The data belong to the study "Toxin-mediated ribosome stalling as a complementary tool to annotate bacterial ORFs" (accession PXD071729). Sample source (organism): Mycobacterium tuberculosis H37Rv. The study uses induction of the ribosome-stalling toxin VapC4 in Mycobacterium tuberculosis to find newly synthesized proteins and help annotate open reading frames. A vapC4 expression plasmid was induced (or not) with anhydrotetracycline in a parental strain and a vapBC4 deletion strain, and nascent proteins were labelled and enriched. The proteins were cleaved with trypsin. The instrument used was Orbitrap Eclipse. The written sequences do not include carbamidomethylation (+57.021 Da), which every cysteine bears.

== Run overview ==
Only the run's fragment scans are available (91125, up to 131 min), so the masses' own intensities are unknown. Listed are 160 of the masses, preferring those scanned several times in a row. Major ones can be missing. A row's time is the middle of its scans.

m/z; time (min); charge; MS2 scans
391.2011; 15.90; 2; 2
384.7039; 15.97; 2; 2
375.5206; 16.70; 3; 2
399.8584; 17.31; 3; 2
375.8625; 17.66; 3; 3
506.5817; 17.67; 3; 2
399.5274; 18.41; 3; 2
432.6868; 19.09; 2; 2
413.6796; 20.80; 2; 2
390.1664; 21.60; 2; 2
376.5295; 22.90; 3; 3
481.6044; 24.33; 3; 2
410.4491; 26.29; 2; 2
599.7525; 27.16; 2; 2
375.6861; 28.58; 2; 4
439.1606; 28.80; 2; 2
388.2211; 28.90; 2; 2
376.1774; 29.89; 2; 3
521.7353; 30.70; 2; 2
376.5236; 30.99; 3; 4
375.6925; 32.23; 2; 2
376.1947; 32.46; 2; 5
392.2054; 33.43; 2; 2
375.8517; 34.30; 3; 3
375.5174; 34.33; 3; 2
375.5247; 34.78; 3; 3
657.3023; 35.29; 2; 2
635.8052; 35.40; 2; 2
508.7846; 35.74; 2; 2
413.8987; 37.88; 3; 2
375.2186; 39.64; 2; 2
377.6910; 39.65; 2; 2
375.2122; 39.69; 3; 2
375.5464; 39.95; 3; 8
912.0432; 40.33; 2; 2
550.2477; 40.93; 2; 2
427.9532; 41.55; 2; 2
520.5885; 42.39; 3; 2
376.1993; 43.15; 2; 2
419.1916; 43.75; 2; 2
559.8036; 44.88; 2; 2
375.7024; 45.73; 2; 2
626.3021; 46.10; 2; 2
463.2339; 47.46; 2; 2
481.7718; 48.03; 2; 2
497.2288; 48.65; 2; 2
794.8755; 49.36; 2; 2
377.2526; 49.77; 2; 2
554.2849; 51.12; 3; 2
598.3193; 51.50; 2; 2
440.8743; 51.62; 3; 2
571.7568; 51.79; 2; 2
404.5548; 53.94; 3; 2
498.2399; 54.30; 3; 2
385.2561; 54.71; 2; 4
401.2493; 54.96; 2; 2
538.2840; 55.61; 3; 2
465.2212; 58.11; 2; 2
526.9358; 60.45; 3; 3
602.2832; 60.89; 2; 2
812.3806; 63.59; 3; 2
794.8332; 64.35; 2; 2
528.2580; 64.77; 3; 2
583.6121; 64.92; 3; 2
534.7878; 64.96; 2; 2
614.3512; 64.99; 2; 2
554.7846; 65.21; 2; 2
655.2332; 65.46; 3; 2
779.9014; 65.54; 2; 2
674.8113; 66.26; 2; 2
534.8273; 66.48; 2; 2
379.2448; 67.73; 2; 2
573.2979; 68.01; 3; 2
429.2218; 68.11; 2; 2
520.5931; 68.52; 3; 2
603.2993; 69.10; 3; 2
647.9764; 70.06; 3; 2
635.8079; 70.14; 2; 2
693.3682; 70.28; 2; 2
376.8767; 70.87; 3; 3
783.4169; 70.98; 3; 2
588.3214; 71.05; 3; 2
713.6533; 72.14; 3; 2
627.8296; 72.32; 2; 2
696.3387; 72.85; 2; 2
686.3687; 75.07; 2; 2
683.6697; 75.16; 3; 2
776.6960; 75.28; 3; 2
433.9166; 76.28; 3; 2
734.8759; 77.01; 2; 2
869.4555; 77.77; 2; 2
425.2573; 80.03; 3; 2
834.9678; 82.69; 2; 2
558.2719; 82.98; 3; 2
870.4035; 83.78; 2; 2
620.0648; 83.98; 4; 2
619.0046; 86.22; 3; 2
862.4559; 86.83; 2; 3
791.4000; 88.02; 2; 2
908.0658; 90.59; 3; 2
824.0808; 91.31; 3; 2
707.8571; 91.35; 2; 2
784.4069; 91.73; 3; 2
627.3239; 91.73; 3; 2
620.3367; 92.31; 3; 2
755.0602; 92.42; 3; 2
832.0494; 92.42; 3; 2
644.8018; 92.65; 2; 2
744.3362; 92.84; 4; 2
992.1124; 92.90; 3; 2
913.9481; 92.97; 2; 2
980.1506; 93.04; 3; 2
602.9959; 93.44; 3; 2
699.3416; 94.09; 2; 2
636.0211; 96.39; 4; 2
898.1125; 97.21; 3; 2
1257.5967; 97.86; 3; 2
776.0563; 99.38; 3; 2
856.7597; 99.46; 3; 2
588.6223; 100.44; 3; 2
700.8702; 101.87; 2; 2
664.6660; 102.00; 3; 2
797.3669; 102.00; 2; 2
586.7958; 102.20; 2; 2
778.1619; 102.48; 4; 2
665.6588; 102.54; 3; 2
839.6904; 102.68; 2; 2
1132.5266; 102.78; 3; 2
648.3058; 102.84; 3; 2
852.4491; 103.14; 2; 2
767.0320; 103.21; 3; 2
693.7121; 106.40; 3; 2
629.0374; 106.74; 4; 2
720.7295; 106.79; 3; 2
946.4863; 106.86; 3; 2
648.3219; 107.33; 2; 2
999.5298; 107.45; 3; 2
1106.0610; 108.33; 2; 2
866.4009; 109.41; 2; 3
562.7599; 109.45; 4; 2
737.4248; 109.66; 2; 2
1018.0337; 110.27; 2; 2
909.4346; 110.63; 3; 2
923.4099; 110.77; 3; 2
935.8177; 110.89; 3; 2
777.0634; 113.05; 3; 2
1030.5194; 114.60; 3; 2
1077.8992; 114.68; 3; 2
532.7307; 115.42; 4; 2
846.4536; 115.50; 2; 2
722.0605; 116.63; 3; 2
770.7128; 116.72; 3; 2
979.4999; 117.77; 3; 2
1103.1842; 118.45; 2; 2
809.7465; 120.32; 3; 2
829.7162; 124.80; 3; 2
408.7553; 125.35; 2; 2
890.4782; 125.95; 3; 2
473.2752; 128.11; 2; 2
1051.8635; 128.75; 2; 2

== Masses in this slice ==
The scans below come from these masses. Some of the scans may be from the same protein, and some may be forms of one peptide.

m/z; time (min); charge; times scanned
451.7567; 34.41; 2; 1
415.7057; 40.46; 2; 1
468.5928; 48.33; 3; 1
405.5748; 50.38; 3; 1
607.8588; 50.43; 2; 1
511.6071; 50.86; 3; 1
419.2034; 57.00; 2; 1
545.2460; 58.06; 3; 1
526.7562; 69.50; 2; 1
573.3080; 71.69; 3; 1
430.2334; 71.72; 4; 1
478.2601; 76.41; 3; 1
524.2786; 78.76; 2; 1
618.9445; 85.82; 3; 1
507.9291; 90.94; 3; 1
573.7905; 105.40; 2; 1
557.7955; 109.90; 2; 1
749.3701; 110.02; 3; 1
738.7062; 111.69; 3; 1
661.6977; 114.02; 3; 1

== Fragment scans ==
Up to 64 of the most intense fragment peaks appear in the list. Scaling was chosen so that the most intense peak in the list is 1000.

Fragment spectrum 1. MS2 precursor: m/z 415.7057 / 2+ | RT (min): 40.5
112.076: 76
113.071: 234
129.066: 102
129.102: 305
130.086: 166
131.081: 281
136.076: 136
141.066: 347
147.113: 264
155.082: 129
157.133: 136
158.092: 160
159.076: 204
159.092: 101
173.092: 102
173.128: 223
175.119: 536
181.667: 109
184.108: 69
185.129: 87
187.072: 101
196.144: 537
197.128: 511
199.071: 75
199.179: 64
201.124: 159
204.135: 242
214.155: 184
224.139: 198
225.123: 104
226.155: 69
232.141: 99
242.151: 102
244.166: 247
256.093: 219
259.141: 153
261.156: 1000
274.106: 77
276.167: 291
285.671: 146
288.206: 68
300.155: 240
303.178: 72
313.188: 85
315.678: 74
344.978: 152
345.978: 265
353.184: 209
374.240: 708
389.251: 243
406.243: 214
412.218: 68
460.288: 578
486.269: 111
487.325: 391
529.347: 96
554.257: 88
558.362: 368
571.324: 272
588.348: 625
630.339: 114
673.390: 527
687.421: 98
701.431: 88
Sequence: not identified
Some peaks fit a peptide that may have been co-isolated: GTDALIGGK, 2+, precursor 416.23. Ions: y1 147.113, b2 159.076, y2 204.135, y3 261.156, b3 274.106, y4 374.240, y5 487.325, y6 558.362, y7 673.390

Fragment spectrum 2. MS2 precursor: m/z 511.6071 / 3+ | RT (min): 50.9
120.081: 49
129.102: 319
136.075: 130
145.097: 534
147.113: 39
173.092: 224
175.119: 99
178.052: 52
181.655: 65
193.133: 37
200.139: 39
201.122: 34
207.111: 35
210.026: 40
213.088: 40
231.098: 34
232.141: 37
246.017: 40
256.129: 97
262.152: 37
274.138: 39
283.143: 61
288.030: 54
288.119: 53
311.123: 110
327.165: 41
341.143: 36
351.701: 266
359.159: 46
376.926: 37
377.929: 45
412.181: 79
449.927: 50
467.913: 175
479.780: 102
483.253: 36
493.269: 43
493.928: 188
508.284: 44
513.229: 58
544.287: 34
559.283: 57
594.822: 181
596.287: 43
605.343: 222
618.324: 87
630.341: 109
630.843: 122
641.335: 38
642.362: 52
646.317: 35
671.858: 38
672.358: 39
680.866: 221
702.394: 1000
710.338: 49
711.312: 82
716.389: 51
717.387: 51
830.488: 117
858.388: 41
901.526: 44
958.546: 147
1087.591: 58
Sequence: TATATEGAKPPFVSR
Match probability: 99%
Source protein: 3-oxoacyl-[acyl-carrier-protein] reductase MabA (mabA, P9WGT3)
Matched peaks:
| m/z | ion |
|---|---|
| 120.081 | immonium F |
| 145.097 | a2 |
| 173.092 | b2 |
| 175.119 | y1 |
| 200.139 | int. AK |
| 213.088 | int. TE-18 |
| 231.098 | int. TE |
| 256.129 | b3-18 |
| 262.152 | y2 |
| 274.138 | b3 |
| 288.119 | int. TEG |
| 327.165 | b4-18 |
| 351.701 | y6^2 |
| 359.159 | int. ATEG |
| 479.780 | y9^2 |
| 508.284 | y4 |
| 594.822 | y11^2 |
| 605.343 | y5 |
| 630.341 | y12^2 |
| 630.843 | y12^2 isotope |
| 671.858 | y13-18^2 |
| 672.358 | y13-17^2 |
| 680.866 | y13^2 |
| 702.394 | y6 |
| 716.389 | y14^2 |
| 830.488 | y7 |
| 901.526 | y8 |
| 958.546 | y9 |
| 1087.591 | y10 |

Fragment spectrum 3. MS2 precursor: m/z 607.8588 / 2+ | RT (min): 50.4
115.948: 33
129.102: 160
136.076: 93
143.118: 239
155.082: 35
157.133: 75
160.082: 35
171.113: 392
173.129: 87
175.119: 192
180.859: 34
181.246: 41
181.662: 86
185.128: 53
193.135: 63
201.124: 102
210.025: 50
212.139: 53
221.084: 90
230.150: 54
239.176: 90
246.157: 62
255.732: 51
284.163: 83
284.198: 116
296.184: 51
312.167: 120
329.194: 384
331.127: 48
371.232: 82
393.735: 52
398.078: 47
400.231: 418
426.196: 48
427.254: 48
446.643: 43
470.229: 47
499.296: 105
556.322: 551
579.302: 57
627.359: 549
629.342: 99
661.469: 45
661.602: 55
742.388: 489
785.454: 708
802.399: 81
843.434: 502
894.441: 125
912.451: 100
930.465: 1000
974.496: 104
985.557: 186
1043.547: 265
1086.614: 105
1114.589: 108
Sequence: KTTVPLVTEAR
Match probability: 99%
Source protein: Phosphoenolpyruvate carboxykinase [GTP] (pckG, P9WIH3)
Matched peaks:
| m/z | ion |
|---|---|
| 175.119 | y1 |
| 212.139 | b2-18 |
| 230.150 | b2 |
| 246.157 | y2 |
| 785.454 | y7 |
| 985.557 | y9 |
| 1086.614 | y10 |
Apparently also in the isolation window: VALSTDAGVAPGR, 2+, precursor 607.33. Ions: b2 171.113, b3 284.198, y3 329.194, y4 400.231, y5 499.296, y6 556.322, y7 627.359, y8 742.388, y9 843.434, y10 930.465, y11 1043.547, y12 1114.589

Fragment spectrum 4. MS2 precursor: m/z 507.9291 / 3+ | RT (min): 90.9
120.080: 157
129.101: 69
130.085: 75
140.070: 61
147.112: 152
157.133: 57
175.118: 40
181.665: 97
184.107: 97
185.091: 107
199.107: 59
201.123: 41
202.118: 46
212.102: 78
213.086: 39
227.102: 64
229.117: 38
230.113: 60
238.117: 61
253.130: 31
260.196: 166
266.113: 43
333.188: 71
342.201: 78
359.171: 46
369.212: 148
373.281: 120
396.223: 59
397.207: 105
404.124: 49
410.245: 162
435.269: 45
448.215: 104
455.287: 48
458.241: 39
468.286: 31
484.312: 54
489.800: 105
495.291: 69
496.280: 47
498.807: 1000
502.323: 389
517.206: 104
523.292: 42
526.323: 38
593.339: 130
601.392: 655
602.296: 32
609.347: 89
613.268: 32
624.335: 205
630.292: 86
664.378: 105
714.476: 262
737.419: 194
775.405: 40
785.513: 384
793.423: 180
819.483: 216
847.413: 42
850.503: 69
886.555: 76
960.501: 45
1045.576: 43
Sequence: LCDQLVEAGTFIR
Match probability: 90%
Source protein: Phosphoenolpyruvate carboxykinase [GTP] (pckG, P9WIH3)
Matched peaks:
| m/z | ion |
|---|---|
| 120.080 | immonium F |
| 175.118 | y1 |
| 397.207 | y7^2 |
| 435.269 | y3 |
| 517.206 | b4 |
| 593.339 | y5 |
| 602.296 | a5 |
| 613.268 | b5-17 |
| 630.292 | b5 |
| 664.378 | y6 |
| 775.405 | y7-18 |
| 793.423 | y7 |
Apparently also in the isolation window: QTALVELLK, 2+, precursor 507.81. Ions: y1 147.112, b2 230.113, y2 260.196, y3 373.281, y4 502.323, y5 601.392, y6 714.476, y7 785.513, y8 886.555

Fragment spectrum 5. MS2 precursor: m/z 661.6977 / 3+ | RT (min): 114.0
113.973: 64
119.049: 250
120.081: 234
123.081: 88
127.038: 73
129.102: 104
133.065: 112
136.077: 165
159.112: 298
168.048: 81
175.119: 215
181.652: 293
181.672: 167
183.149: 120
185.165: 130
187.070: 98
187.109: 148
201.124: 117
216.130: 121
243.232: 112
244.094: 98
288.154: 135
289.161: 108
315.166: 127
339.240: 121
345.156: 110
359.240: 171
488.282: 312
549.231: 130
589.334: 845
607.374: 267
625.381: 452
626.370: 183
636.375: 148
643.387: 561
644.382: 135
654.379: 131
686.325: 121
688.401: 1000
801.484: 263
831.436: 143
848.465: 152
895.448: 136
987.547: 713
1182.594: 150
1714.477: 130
Sequence: SVTPLGVGEGVGEIVTEAIR
Match probability: 99%
Source protein: UPF0045 protein Rv1898 (Rv1898, P9WFQ1)
Matched peaks:
| m/z | ion |
|---|---|
| 159.112 | a2 |
| 175.119 | y1 |
| 187.070 | int. GE |
| 187.109 | b2 |
| 201.124 | int. VT |
| 244.094 | int. GEG |
| 288.154 | b3 |
| 359.240 | y3 |
| 488.282 | y4 |
| 589.334 | y5 |
| 636.375 | b7-18 |
| 654.379 | b7 |
| 688.401 | y6 |
| 801.484 | y7 |
| 848.465 | y17^2 |
| 987.547 | y9 |
| 1182.594 | b13 |

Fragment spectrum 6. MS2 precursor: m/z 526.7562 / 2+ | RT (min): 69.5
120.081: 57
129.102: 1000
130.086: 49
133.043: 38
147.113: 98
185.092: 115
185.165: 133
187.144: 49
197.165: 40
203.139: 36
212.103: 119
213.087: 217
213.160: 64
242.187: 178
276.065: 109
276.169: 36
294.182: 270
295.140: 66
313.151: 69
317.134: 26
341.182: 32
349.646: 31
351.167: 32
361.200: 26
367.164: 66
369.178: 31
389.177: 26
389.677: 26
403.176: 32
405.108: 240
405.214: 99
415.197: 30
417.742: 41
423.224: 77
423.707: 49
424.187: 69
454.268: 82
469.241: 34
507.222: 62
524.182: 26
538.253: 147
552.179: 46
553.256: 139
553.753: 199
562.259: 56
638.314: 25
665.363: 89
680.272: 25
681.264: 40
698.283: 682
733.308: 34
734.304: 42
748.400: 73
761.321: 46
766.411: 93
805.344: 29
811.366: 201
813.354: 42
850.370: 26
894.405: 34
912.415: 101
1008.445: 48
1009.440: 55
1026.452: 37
Sequence: unidentified

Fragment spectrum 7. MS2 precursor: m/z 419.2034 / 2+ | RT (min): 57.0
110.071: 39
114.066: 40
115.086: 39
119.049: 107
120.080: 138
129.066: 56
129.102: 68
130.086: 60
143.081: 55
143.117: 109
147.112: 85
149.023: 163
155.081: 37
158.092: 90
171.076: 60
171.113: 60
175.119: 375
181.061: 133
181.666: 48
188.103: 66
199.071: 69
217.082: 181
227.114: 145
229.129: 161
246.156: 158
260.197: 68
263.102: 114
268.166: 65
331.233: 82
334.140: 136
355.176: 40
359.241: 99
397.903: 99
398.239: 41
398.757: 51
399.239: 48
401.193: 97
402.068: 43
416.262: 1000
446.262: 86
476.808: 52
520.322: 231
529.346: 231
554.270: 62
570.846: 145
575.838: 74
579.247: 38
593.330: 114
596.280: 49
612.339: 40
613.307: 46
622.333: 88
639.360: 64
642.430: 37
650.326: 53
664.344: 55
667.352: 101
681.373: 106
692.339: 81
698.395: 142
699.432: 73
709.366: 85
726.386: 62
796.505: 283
Sequence: DEFDALK
Match probability: 90%
Source protein: Phosphoenolpyruvate carboxykinase [GTP] (pckG, P9WIH3)
Matched peaks:
| m/z | ion |
|---|---|
| 120.080 | immonium F |
| 129.102 | y1-18 |
| 130.086 | y1-17 |
| 147.112 | y1 |
| 217.082 | a2 |
| 260.197 | y2 |
| 331.233 | y3 |
| 446.262 | y4 |
| 593.330 | y5 |

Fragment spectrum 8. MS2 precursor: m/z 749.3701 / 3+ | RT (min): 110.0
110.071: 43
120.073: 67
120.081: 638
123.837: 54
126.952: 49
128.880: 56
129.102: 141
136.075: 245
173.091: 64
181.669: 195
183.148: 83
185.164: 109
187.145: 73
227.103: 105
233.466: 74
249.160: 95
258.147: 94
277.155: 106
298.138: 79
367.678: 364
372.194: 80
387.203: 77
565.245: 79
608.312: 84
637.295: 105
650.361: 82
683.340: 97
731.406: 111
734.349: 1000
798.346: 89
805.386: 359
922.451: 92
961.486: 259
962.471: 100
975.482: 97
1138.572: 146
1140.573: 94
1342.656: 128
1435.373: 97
Sequence: LYAVNPEFGFFGVAPGTNW(+31.99)K
Match probability: 35%
Source protein: Phosphoenolpyruvate carboxykinase [GTP] (pckG, P9WIH3), if the peptide is right
Matched peaks:
| m/z | ion |
|---|---|
| 120.081 | immonium F |
| 129.102 | y1-18 |
| 136.075 | immonium Y |
| 227.103 | int. PE |
| 249.160 | a2 |
| 277.155 | b2 |
| 367.678 | y6^2 |
| 637.295 | y5 |
| 734.349 | y6 |
| 805.386 | y7 |
| 961.486 | y9 |
| 1138.572 | b10 |
| 1342.656 | b12 |

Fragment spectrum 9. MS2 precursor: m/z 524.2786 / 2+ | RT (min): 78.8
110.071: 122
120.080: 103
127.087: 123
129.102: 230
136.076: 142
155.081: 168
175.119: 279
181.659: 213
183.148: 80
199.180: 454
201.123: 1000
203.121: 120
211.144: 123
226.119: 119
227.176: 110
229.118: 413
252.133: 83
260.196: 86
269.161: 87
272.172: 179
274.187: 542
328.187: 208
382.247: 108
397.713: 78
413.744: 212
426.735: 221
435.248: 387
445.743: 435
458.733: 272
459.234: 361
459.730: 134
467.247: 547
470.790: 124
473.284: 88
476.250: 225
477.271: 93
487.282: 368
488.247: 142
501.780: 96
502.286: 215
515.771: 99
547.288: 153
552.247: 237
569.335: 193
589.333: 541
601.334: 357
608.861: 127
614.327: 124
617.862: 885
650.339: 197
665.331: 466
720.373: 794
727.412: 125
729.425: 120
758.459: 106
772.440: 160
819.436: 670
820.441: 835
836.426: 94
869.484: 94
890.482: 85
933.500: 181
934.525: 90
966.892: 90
Sequence: DIVMLSDVR
Match probability: 99%
Source protein: Probable conserved Mce associated protein (Rv0177, O07421)
Matched peaks:
| m/z | ion |
|---|---|
| 175.119 | y1 |
| 201.123 | a2 |
| 229.118 | b2 |
| 274.187 | y2 |
| 328.187 | b3 |
| 459.234 | b4 |
| 476.250 | y4 |
| 515.771 | prec-17^2 |
| 589.333 | y5 |
| 720.373 | y6 |
| 819.436 | y7 |

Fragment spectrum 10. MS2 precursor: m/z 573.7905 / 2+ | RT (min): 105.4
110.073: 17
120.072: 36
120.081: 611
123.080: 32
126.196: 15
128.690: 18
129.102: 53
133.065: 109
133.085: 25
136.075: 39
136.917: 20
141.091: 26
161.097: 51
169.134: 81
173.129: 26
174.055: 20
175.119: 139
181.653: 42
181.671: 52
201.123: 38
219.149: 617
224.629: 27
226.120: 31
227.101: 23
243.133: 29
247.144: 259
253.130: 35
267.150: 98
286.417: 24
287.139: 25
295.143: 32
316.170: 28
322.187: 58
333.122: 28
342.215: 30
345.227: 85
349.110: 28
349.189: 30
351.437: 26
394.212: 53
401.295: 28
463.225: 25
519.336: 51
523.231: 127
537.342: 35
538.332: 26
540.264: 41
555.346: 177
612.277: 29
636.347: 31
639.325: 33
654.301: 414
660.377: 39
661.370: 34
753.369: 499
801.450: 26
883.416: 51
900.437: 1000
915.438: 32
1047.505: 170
Sequence: VFFVNW(+31.99)FR
Match probability: 90%
Source protein: Phosphoenolpyruvate carboxykinase [GTP] (pckG, P9WIH3)
Matched peaks:
| m/z | ion |
|---|---|
| 120.081 | immonium F |
| 175.119 | y1 |
| 219.149 | a2 |
| 247.144 | b2 |
| 267.150 | int. FF-28 |
| 295.143 | int. FF |
| 322.187 | y2 |
| 333.122 | int. NW(+31.99) |
| 394.212 | b3 |
| 523.231 | y3-17 |
| 540.264 | y3 |
| 654.301 | y4 |
| 753.369 | y5 |
| 883.416 | y6-17 |
| 900.437 | y6 |
| 1047.505 | y7 |

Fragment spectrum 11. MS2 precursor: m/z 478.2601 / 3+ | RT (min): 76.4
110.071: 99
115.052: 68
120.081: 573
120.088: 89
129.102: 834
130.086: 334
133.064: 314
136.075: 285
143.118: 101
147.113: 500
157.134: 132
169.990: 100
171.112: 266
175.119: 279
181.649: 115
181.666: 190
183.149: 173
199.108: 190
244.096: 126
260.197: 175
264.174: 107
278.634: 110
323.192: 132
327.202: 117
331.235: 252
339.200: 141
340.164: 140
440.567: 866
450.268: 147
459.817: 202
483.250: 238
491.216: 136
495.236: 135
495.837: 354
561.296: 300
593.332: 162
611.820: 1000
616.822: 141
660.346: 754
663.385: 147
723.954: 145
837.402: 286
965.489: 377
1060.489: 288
Relative to scan 7, this peptide measures about 595.37 Da heavier. The peaks in common include that scan's y1, y2, y3 and y5.
Sequence: LPTGVKDEFDALK
Match probability: 99%
Source protein: Phosphoenolpyruvate carboxykinase [GTP] (pckG, P9WIH3)
Matched peaks:
| m/z | ion |
|---|---|
| 120.081 | immonium F |
| 129.102 | y1-18 |
| 130.086 | y1-17 |
| 147.113 | y1 |
| 171.112 | int. PT-28 |
| 183.149 | a2 |
| 199.108 | int. PT |
| 260.197 | y2 |
| 331.235 | y3 |
| 440.567 | y12^3 |
| 450.268 | b5-18 |
| 483.250 | y8^2 |
| 561.296 | y10^2 |
| 593.332 | y5 |
| 611.820 | y11^2 |
| 660.346 | y12^2 |
| 837.402 | y7 |
| 965.489 | y8 |

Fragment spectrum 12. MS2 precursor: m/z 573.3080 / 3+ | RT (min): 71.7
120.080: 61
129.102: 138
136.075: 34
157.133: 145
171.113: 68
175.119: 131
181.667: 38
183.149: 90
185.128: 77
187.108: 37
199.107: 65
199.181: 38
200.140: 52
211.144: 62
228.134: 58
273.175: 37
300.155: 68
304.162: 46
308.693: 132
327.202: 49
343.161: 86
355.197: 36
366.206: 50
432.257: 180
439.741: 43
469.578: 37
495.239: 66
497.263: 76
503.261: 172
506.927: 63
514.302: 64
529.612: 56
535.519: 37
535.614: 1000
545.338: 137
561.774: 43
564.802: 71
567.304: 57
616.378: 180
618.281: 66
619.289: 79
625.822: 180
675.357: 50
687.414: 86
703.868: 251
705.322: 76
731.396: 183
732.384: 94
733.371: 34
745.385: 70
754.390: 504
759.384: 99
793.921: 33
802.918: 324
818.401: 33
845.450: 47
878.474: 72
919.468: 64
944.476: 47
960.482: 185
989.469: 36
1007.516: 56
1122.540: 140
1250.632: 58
Relative to scan 11, the neutral mass is about 285.14 Da heavier. Shifted by that mass: that scan's y1 to 432.257 (y3 here), y2 to 545.338 (y4 here), y3 to 616.378 (y5 here), y5 to 878.474 (y7 here), y7 to 1122.540 (y9 here).
Sequence: LPTGVKDEFDALKER
Match probability: 99%
Source protein: Phosphoenolpyruvate carboxykinase [GTP] (pckG, P9WIH3)
Matched peaks:
| m/z | ion |
|---|---|
| 120.080 | immonium F |
| 157.133 | int. AL-28 |
| 171.113 | int. PT-28 |
| 175.119 | y1 |
| 183.149 | a2 |
| 185.128 | int. AL |
| 199.107 | int. PT |
| 211.144 | b2 |
| 273.175 | y4^2 |
| 300.155 | int. DAL |
| 304.162 | y2 |
| 308.693 | y5^2 |
| 355.197 | int. PTGV |
| 366.206 | y6^2 |
| 432.257 | y3 |
| 439.741 | y7^2 |
| 469.578 | y12^3 |
| 503.261 | y13^3 |
| 535.614 | y14^3 |
| 545.338 | y4 |
| 561.774 | y9^2 |
| 567.304 | prec-18^3 |
| 616.378 | y5 |
| 625.822 | y10^2 |
| 675.357 | y11^2 |
| 703.868 | y12^2 |
| 745.385 | y13-18^2 |
| 754.390 | y13^2 |
| 802.918 | y14^2 |
| 878.474 | y7 |
| 1007.516 | y8 |
| 1122.540 | y9 |
| 1250.632 | y10 |

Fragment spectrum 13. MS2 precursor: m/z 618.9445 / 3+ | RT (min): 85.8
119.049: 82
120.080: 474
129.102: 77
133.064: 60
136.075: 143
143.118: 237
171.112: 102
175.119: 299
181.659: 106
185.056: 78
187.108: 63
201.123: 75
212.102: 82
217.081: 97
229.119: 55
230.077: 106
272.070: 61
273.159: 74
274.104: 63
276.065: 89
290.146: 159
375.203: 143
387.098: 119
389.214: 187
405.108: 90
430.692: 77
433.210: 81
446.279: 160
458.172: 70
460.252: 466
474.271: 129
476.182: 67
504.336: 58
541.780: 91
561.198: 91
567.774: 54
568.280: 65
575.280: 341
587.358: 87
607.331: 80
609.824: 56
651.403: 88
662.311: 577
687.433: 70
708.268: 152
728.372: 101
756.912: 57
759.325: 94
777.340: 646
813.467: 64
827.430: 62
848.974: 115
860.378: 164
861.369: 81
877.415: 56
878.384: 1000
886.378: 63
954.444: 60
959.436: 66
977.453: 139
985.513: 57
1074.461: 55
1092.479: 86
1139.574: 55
Sequence: GLFGVECDVTDSDAVDR
Match probability: 99%
Source protein: 3-oxoacyl-[acyl-carrier-protein] reductase MabA (mabA, P9WGT3)
Matched peaks:
| m/z | ion |
|---|---|
| 120.080 | immonium F |
| 143.118 | a2 |
| 171.112 | b2 |
| 175.119 | y1 |
| 201.123 | int. VT |
| 217.081 | int. TD |
| 229.119 | int. VE |
| 274.104 | int. SDA |
| 276.065 | int. CD |
| 290.146 | y2 |
| 375.203 | b4 |
| 387.098 | int. ECD-18 |
| 389.214 | y3 |
| 405.108 | int. ECD |
| 430.692 | y8-18^2 |
| 433.210 | int. FGVE |
| 446.279 | a5 |
| 460.252 | y4 |
| 474.271 | b5 |
| 476.182 | int. CDVT |
| 575.280 | y5 |
| 662.311 | y6 |
| 759.325 | y7-18 |
| 777.340 | y7 |
| 860.378 | y8-18 |
| 861.369 | y8-17 |
| 878.384 | b8 |
| 959.436 | b9-18 |
| 977.453 | b9 |
| 1074.461 | y10-18 |
| 1092.479 | y10 |

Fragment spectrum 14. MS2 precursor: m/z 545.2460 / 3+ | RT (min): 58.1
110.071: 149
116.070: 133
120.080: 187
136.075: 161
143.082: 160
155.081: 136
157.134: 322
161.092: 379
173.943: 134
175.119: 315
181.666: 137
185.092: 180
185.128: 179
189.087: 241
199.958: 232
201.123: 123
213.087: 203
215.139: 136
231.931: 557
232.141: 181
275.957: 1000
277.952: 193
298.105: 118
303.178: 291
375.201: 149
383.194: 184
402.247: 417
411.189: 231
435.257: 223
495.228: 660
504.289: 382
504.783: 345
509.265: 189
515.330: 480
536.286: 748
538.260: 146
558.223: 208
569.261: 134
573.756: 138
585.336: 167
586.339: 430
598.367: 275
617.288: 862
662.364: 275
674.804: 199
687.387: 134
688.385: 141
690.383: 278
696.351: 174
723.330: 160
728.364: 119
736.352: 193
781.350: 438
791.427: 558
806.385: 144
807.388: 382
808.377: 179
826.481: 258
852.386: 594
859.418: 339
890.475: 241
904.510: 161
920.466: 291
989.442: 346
Sequence: TSPDPFHANEYAER
Match probability: 99%
Source protein: Probable conserved Mce associated protein (Rv0177, O07421)
Matched peaks:
| m/z | ion |
|---|---|
| 110.071 | immonium H |
| 120.080 | immonium F |
| 136.075 | immonium Y |
| 161.092 | a2 |
| 175.119 | y1 |
| 189.087 | b2 |
| 375.201 | y3 |
| 495.228 | y8^2 |
| 538.260 | y4 |
| 617.288 | y10^2 |
| 674.804 | y11^2 |
| 723.330 | y12^2 |
| 781.350 | y6 |
| 852.386 | y7 |
| 989.442 | y8 |

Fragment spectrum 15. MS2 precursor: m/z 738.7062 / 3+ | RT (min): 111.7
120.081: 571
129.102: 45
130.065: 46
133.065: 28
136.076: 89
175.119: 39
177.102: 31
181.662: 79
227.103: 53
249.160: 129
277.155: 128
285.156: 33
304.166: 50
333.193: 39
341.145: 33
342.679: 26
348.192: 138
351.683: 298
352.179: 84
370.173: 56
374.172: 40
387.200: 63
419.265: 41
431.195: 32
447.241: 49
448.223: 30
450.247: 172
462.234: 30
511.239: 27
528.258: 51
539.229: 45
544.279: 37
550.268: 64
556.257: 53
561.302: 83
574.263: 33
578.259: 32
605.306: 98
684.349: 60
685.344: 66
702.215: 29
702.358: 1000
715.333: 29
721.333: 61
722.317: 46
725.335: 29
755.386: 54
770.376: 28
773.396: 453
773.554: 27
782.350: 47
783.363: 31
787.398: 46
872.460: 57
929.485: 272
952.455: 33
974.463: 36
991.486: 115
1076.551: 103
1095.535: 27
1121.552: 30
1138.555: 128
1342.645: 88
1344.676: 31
Sequence: LYAVNPEFGFFGVAPGTNWK
Match probability: 99%
Source protein: Phosphoenolpyruvate carboxykinase [GTP] (pckG, P9WIH3)
Matched peaks:
| m/z | ion |
|---|---|
| 120.081 | immonium F |
| 129.102 | y1-18 |
| 136.076 | immonium Y |
| 227.103 | int. PE |
| 249.160 | a2 |
| 277.155 | b2 |
| 285.156 | int. AVN |
| 304.166 | int. FGV |
| 333.193 | y2 |
| 341.145 | int. NPE |
| 342.679 | y6-18^2 |
| 348.192 | b3 |
| 351.683 | y6^2 |
| 370.173 | int. PGTN |
| 374.172 | int. PEF |
| 387.200 | y7^2 |
| 431.195 | int. PEFG |
| 447.241 | y3 |
| 448.223 | int. YAVN |
| 544.279 | b5-17 |
| 561.302 | b5 |
| 578.259 | int. PEFGF |
| 605.306 | y5 |
| 684.349 | y6-18 |
| 702.358 | y6 |
| 725.335 | int. PEFGFF |
| 755.386 | y7-18 |
| 770.376 | b7-17 |
| 773.396 | y7 |
| 787.398 | b7 |
| 872.460 | y8 |
| 929.485 | y9 |
| 974.463 | b9-17 |
| 991.486 | b9 |
| 1076.551 | y10 |
| 1138.555 | b10 |
| 1342.645 | b12 |

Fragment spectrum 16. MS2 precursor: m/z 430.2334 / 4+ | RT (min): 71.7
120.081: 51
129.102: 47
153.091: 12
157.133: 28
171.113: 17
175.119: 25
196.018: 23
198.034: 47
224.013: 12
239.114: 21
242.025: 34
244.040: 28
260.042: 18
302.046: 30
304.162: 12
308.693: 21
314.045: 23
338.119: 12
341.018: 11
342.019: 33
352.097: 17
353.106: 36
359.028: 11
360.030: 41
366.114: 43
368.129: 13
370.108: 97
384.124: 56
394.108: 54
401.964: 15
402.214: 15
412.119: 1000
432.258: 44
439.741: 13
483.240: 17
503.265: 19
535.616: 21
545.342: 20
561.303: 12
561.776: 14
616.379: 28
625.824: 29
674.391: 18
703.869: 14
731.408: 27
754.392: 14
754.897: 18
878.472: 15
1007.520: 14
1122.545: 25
The same neutral mass as scan 12, at another charge and at about the same time. Recurring here: that scan's y8, y9, y9^2, y10^2, y12^2, y13^2, y13^3 and y14^3.
Sequence: LPTGVKDEFDALKER
Match probability: 99%
Source protein: Phosphoenolpyruvate carboxykinase [GTP] (pckG, P9WIH3)
Matched peaks:
| m/z | ion |
|---|---|
| 120.081 | immonium F |
| 175.119 | y1 |
| 304.162 | y2 |
| 308.693 | y5^2 |
| 401.964 | y14^4 |
| 402.214 | y14^4 isotope |
| 432.258 | y3 |
| 439.741 | y7^2 |
| 503.265 | y13^3 |
| 535.616 | y14^3 |
| 545.342 | y4 |
| 561.776 | y9^2 |
| 616.379 | y5 |
| 625.824 | y10^2 |
| 703.869 | y12^2 |
| 731.408 | y6 |
| 754.392 | y13^2 |
| 754.897 | y13^2 isotope |
| 878.472 | y7 |
| 1007.520 | y8 |
| 1122.545 | y9 |

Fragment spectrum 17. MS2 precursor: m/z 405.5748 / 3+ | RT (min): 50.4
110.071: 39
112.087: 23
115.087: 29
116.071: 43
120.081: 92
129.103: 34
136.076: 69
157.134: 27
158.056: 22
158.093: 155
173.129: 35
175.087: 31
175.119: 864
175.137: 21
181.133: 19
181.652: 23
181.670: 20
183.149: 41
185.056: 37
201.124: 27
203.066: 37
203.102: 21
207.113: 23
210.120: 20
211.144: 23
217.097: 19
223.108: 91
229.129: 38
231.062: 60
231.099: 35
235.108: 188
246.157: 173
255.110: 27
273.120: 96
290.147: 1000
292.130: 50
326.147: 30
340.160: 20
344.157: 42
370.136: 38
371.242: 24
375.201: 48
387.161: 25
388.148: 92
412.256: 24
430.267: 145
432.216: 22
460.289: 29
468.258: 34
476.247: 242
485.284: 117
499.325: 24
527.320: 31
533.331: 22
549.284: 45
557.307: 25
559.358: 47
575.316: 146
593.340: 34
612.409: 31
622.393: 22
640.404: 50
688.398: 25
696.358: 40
Sequence: KTTVPLVTEAR
Match probability: 99%
Source protein: Phosphoenolpyruvate carboxykinase [GTP] (pckG, P9WIH3)
Matched peaks:
| m/z | ion |
|---|---|
| 112.087 | immonium R-17 |
| 158.093 | y1-17 |
| 173.129 | int. TV-28 |
| 175.119 | y1 |
| 183.149 | int. PL-28 |
| 201.124 | int. TV |
| 203.102 | int. TT |
| 211.144 | int. PL |
| 229.129 | y2-17 |
| 231.099 | int. TE |
| 246.157 | y2 |
| 375.201 | y3 |
| 412.256 | b4-18 |
| 430.267 | b4 |
| 476.247 | y4 |
| 485.284 | b9^2 |
| 499.325 | a5 |
| 527.320 | b5 |
| 557.307 | y5-18 |
| 575.316 | y5 |
| 612.409 | a6 |
| 622.393 | b6-18 |
| 640.404 | b6 |
| 688.398 | y6 |

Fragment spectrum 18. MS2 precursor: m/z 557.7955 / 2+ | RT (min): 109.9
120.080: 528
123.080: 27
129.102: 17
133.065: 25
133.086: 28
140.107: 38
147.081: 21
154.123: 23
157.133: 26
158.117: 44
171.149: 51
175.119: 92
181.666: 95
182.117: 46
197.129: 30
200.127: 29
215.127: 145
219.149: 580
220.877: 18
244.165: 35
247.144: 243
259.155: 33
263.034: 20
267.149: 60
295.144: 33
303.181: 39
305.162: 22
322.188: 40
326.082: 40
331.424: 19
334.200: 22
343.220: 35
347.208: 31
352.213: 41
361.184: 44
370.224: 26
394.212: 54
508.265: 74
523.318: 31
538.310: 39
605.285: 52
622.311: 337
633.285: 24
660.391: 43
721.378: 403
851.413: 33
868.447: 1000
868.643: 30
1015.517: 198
Against scan 10, this peptide measures about 31.99 Da lighter. Shared peaks include scan 10's b2, b3, y1 and y2. Shifted by that mass: scan 10's y3 to 508.265, y4 to 622.311, y5 to 721.378, y6 to 868.447, y7 to 1015.517.
Sequence: VFFVNWFR
Match probability: 99%
Source protein: Phosphoenolpyruvate carboxykinase [GTP] (pckG, P9WIH3)
Matched peaks:
| m/z | ion |
|---|---|
| 120.080 | immonium F |
| 175.119 | y1 |
| 219.149 | a2 |
| 247.144 | b2 |
| 267.149 | int. FF-28 |
| 295.144 | int. FF |
| 305.162 | y2-17 |
| 322.188 | y2 |
| 394.212 | b3 |
| 508.265 | y3 |
| 605.285 | y4-17 |
| 622.311 | y4 |
| 721.378 | y5 |
| 851.413 | y6-17 |
| 868.447 | y6 |
| 1015.517 | y7 |

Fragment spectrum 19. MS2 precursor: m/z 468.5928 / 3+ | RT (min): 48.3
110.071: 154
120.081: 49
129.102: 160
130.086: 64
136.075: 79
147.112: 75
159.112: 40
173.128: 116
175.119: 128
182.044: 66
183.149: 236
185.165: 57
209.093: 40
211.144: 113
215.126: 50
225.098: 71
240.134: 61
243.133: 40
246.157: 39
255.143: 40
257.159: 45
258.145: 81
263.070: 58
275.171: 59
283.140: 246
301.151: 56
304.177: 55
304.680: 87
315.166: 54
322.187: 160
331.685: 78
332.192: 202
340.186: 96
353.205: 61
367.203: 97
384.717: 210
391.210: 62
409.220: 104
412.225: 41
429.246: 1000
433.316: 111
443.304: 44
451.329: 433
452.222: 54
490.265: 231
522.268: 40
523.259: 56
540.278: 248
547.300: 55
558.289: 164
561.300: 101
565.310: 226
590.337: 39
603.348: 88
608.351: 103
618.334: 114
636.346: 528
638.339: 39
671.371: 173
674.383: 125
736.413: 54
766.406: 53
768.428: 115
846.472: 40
Sequence: ALHSVGAPLEPGQK
Match probability: 99%
Source protein: Phosphoenolpyruvate carboxykinase [GTP] (pckG, P9WIH3)
Matched peaks:
| m/z | ion |
|---|---|
| 110.071 | immonium H |
| 129.102 | y1-18 |
| 130.086 | y1-17 |
| 147.112 | y1 |
| 183.149 | int. PL-28 |
| 211.144 | int. PL |
| 215.126 | y4^2 |
| 225.098 | int. HS |
| 243.133 | int. LE |
| 257.159 | y2-18 |
| 258.145 | y2-17 |
| 275.171 | y2 |
| 283.140 | int. PGQ |
| 304.177 | b3-18 |
| 315.166 | y3-17 |
| 322.187 | b3 |
| 332.192 | y3 |
| 340.186 | int. PLE |
| 367.203 | b8^2 |
| 384.717 | y7^2 |
| 391.210 | b4-18 |
| 409.220 | b4 |
| 429.246 | y4 |
| 540.278 | y5-18 |
| 547.300 | b6-18 |
| 558.289 | y5 |
| 565.310 | b6 |
| 608.351 | a7 |
| 618.334 | b7-18 |
| 636.346 | b7 |
| 671.371 | y6 |
| 768.428 | y7 |

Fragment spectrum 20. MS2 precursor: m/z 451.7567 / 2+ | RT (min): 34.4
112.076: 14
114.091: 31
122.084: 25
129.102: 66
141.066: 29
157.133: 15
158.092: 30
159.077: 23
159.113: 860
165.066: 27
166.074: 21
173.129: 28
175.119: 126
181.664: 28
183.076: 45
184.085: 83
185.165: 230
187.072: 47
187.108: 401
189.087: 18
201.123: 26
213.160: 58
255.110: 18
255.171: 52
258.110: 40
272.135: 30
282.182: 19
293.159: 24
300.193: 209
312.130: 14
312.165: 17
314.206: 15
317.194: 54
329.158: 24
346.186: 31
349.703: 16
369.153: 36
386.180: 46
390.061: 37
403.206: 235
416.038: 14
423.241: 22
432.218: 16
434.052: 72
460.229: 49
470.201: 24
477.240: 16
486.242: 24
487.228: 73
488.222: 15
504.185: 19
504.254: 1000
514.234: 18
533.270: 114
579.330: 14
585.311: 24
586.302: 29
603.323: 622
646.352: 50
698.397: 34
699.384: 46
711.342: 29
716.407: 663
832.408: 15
Sequence: SVLVTGGNR
Match probability: 99%
Source protein: 3-oxoacyl-[acyl-carrier-protein] reductase MabA (mabA, P9WGT3)
Matched peaks:
| m/z | ion |
|---|---|
| 141.066 | int. TG-18 |
| 158.092 | y1-17 |
| 159.077 | int. TG |
| 159.113 | a2 |
| 173.129 | int. VT-28 |
| 175.119 | y1 |
| 185.165 | int. VL-28 |
| 187.108 | b2 |
| 201.123 | int. VT |
| 213.160 | int. VL |
| 272.135 | y2-17 |
| 282.182 | b3-18 |
| 293.159 | y6-18^2 |
| 300.193 | b3 |
| 314.206 | int. LVT |
| 329.158 | y3-17 |
| 346.186 | y3 |
| 349.703 | y7-18^2 |
| 386.180 | y4-17 |
| 403.206 | y4 |
| 486.242 | y5-18 |
| 487.228 | y5-17 |
| 504.254 | y5 |
| 585.311 | y6-18 |
| 586.302 | y6-17 |
| 603.323 | y6 |
| 698.397 | y7-18 |
| 699.384 | y7-17 |
| 716.407 | y7 |

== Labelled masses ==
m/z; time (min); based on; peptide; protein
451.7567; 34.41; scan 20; SVLVTGGNR; mabA
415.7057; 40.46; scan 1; unlabelled; -
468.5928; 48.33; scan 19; ALHSVGAPLEPGQK; pckG
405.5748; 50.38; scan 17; KTTVPLVTEAR; pckG
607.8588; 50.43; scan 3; KTTVPLVTEAR; pckG
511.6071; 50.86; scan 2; TATATEGAKPPFVSR; mabA
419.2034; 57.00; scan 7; DEFDALK; pckG
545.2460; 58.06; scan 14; TSPDPFHANEYAER; Probable conserved Mce associated protein (O07421)
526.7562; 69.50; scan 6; unlabelled; -
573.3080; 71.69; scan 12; LPTGVKDEFDALKER; pckG
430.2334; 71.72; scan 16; LPTGVKDEFDALKER; pckG
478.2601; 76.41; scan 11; LPTGVKDEFDALK; pckG
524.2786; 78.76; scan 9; DIVMLSDVR; Probable conserved Mce associated protein (O07421)
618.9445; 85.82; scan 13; GLFGVECDVTDSDAVDR; mabA
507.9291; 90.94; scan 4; LCDQLVEAGTFIR; pckG
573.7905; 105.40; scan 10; VFFVNW(+31.99)FR; pckG
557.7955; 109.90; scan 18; VFFVNWFR; pckG
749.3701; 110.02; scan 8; LYAVNPEFGFFGVAPGTNW(+31.99)K (only a guess); pckG, if the peptide is right
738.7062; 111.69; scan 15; LYAVNPEFGFFGVAPGTNWK; pckG
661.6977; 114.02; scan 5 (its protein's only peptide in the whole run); SVTPLGVGEGVGEIVTEAIR; Rv1898 (rests on one peptide)

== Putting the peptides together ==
- Scans 2, 13 and 20: 3 peptides of 3-oxoacyl-[acyl-carrier-protein] reductase MabA (mabA, P9WGT3). These scans cover residues 2-25 and 54-70 of its 247 residues.
- Scans 3, 4, 7, 10, 11, 12, 15, 16, 17, 18 and 19: 8 peptides of Phosphoenolpyruvate carboxykinase [GTP] (pckG, P9WIH3). These scans cover residues 48-60, 179-192, 308-327, 422-432, 496-503 and 590-604 of its 606 residues. Scan 8 may belong here too.
- Scans 9 and 14: 2 peptides of Probable conserved Mce associated protein (Rv0177, O07421). These scans cover residues 63-71 and 78-91 of its 184 residues.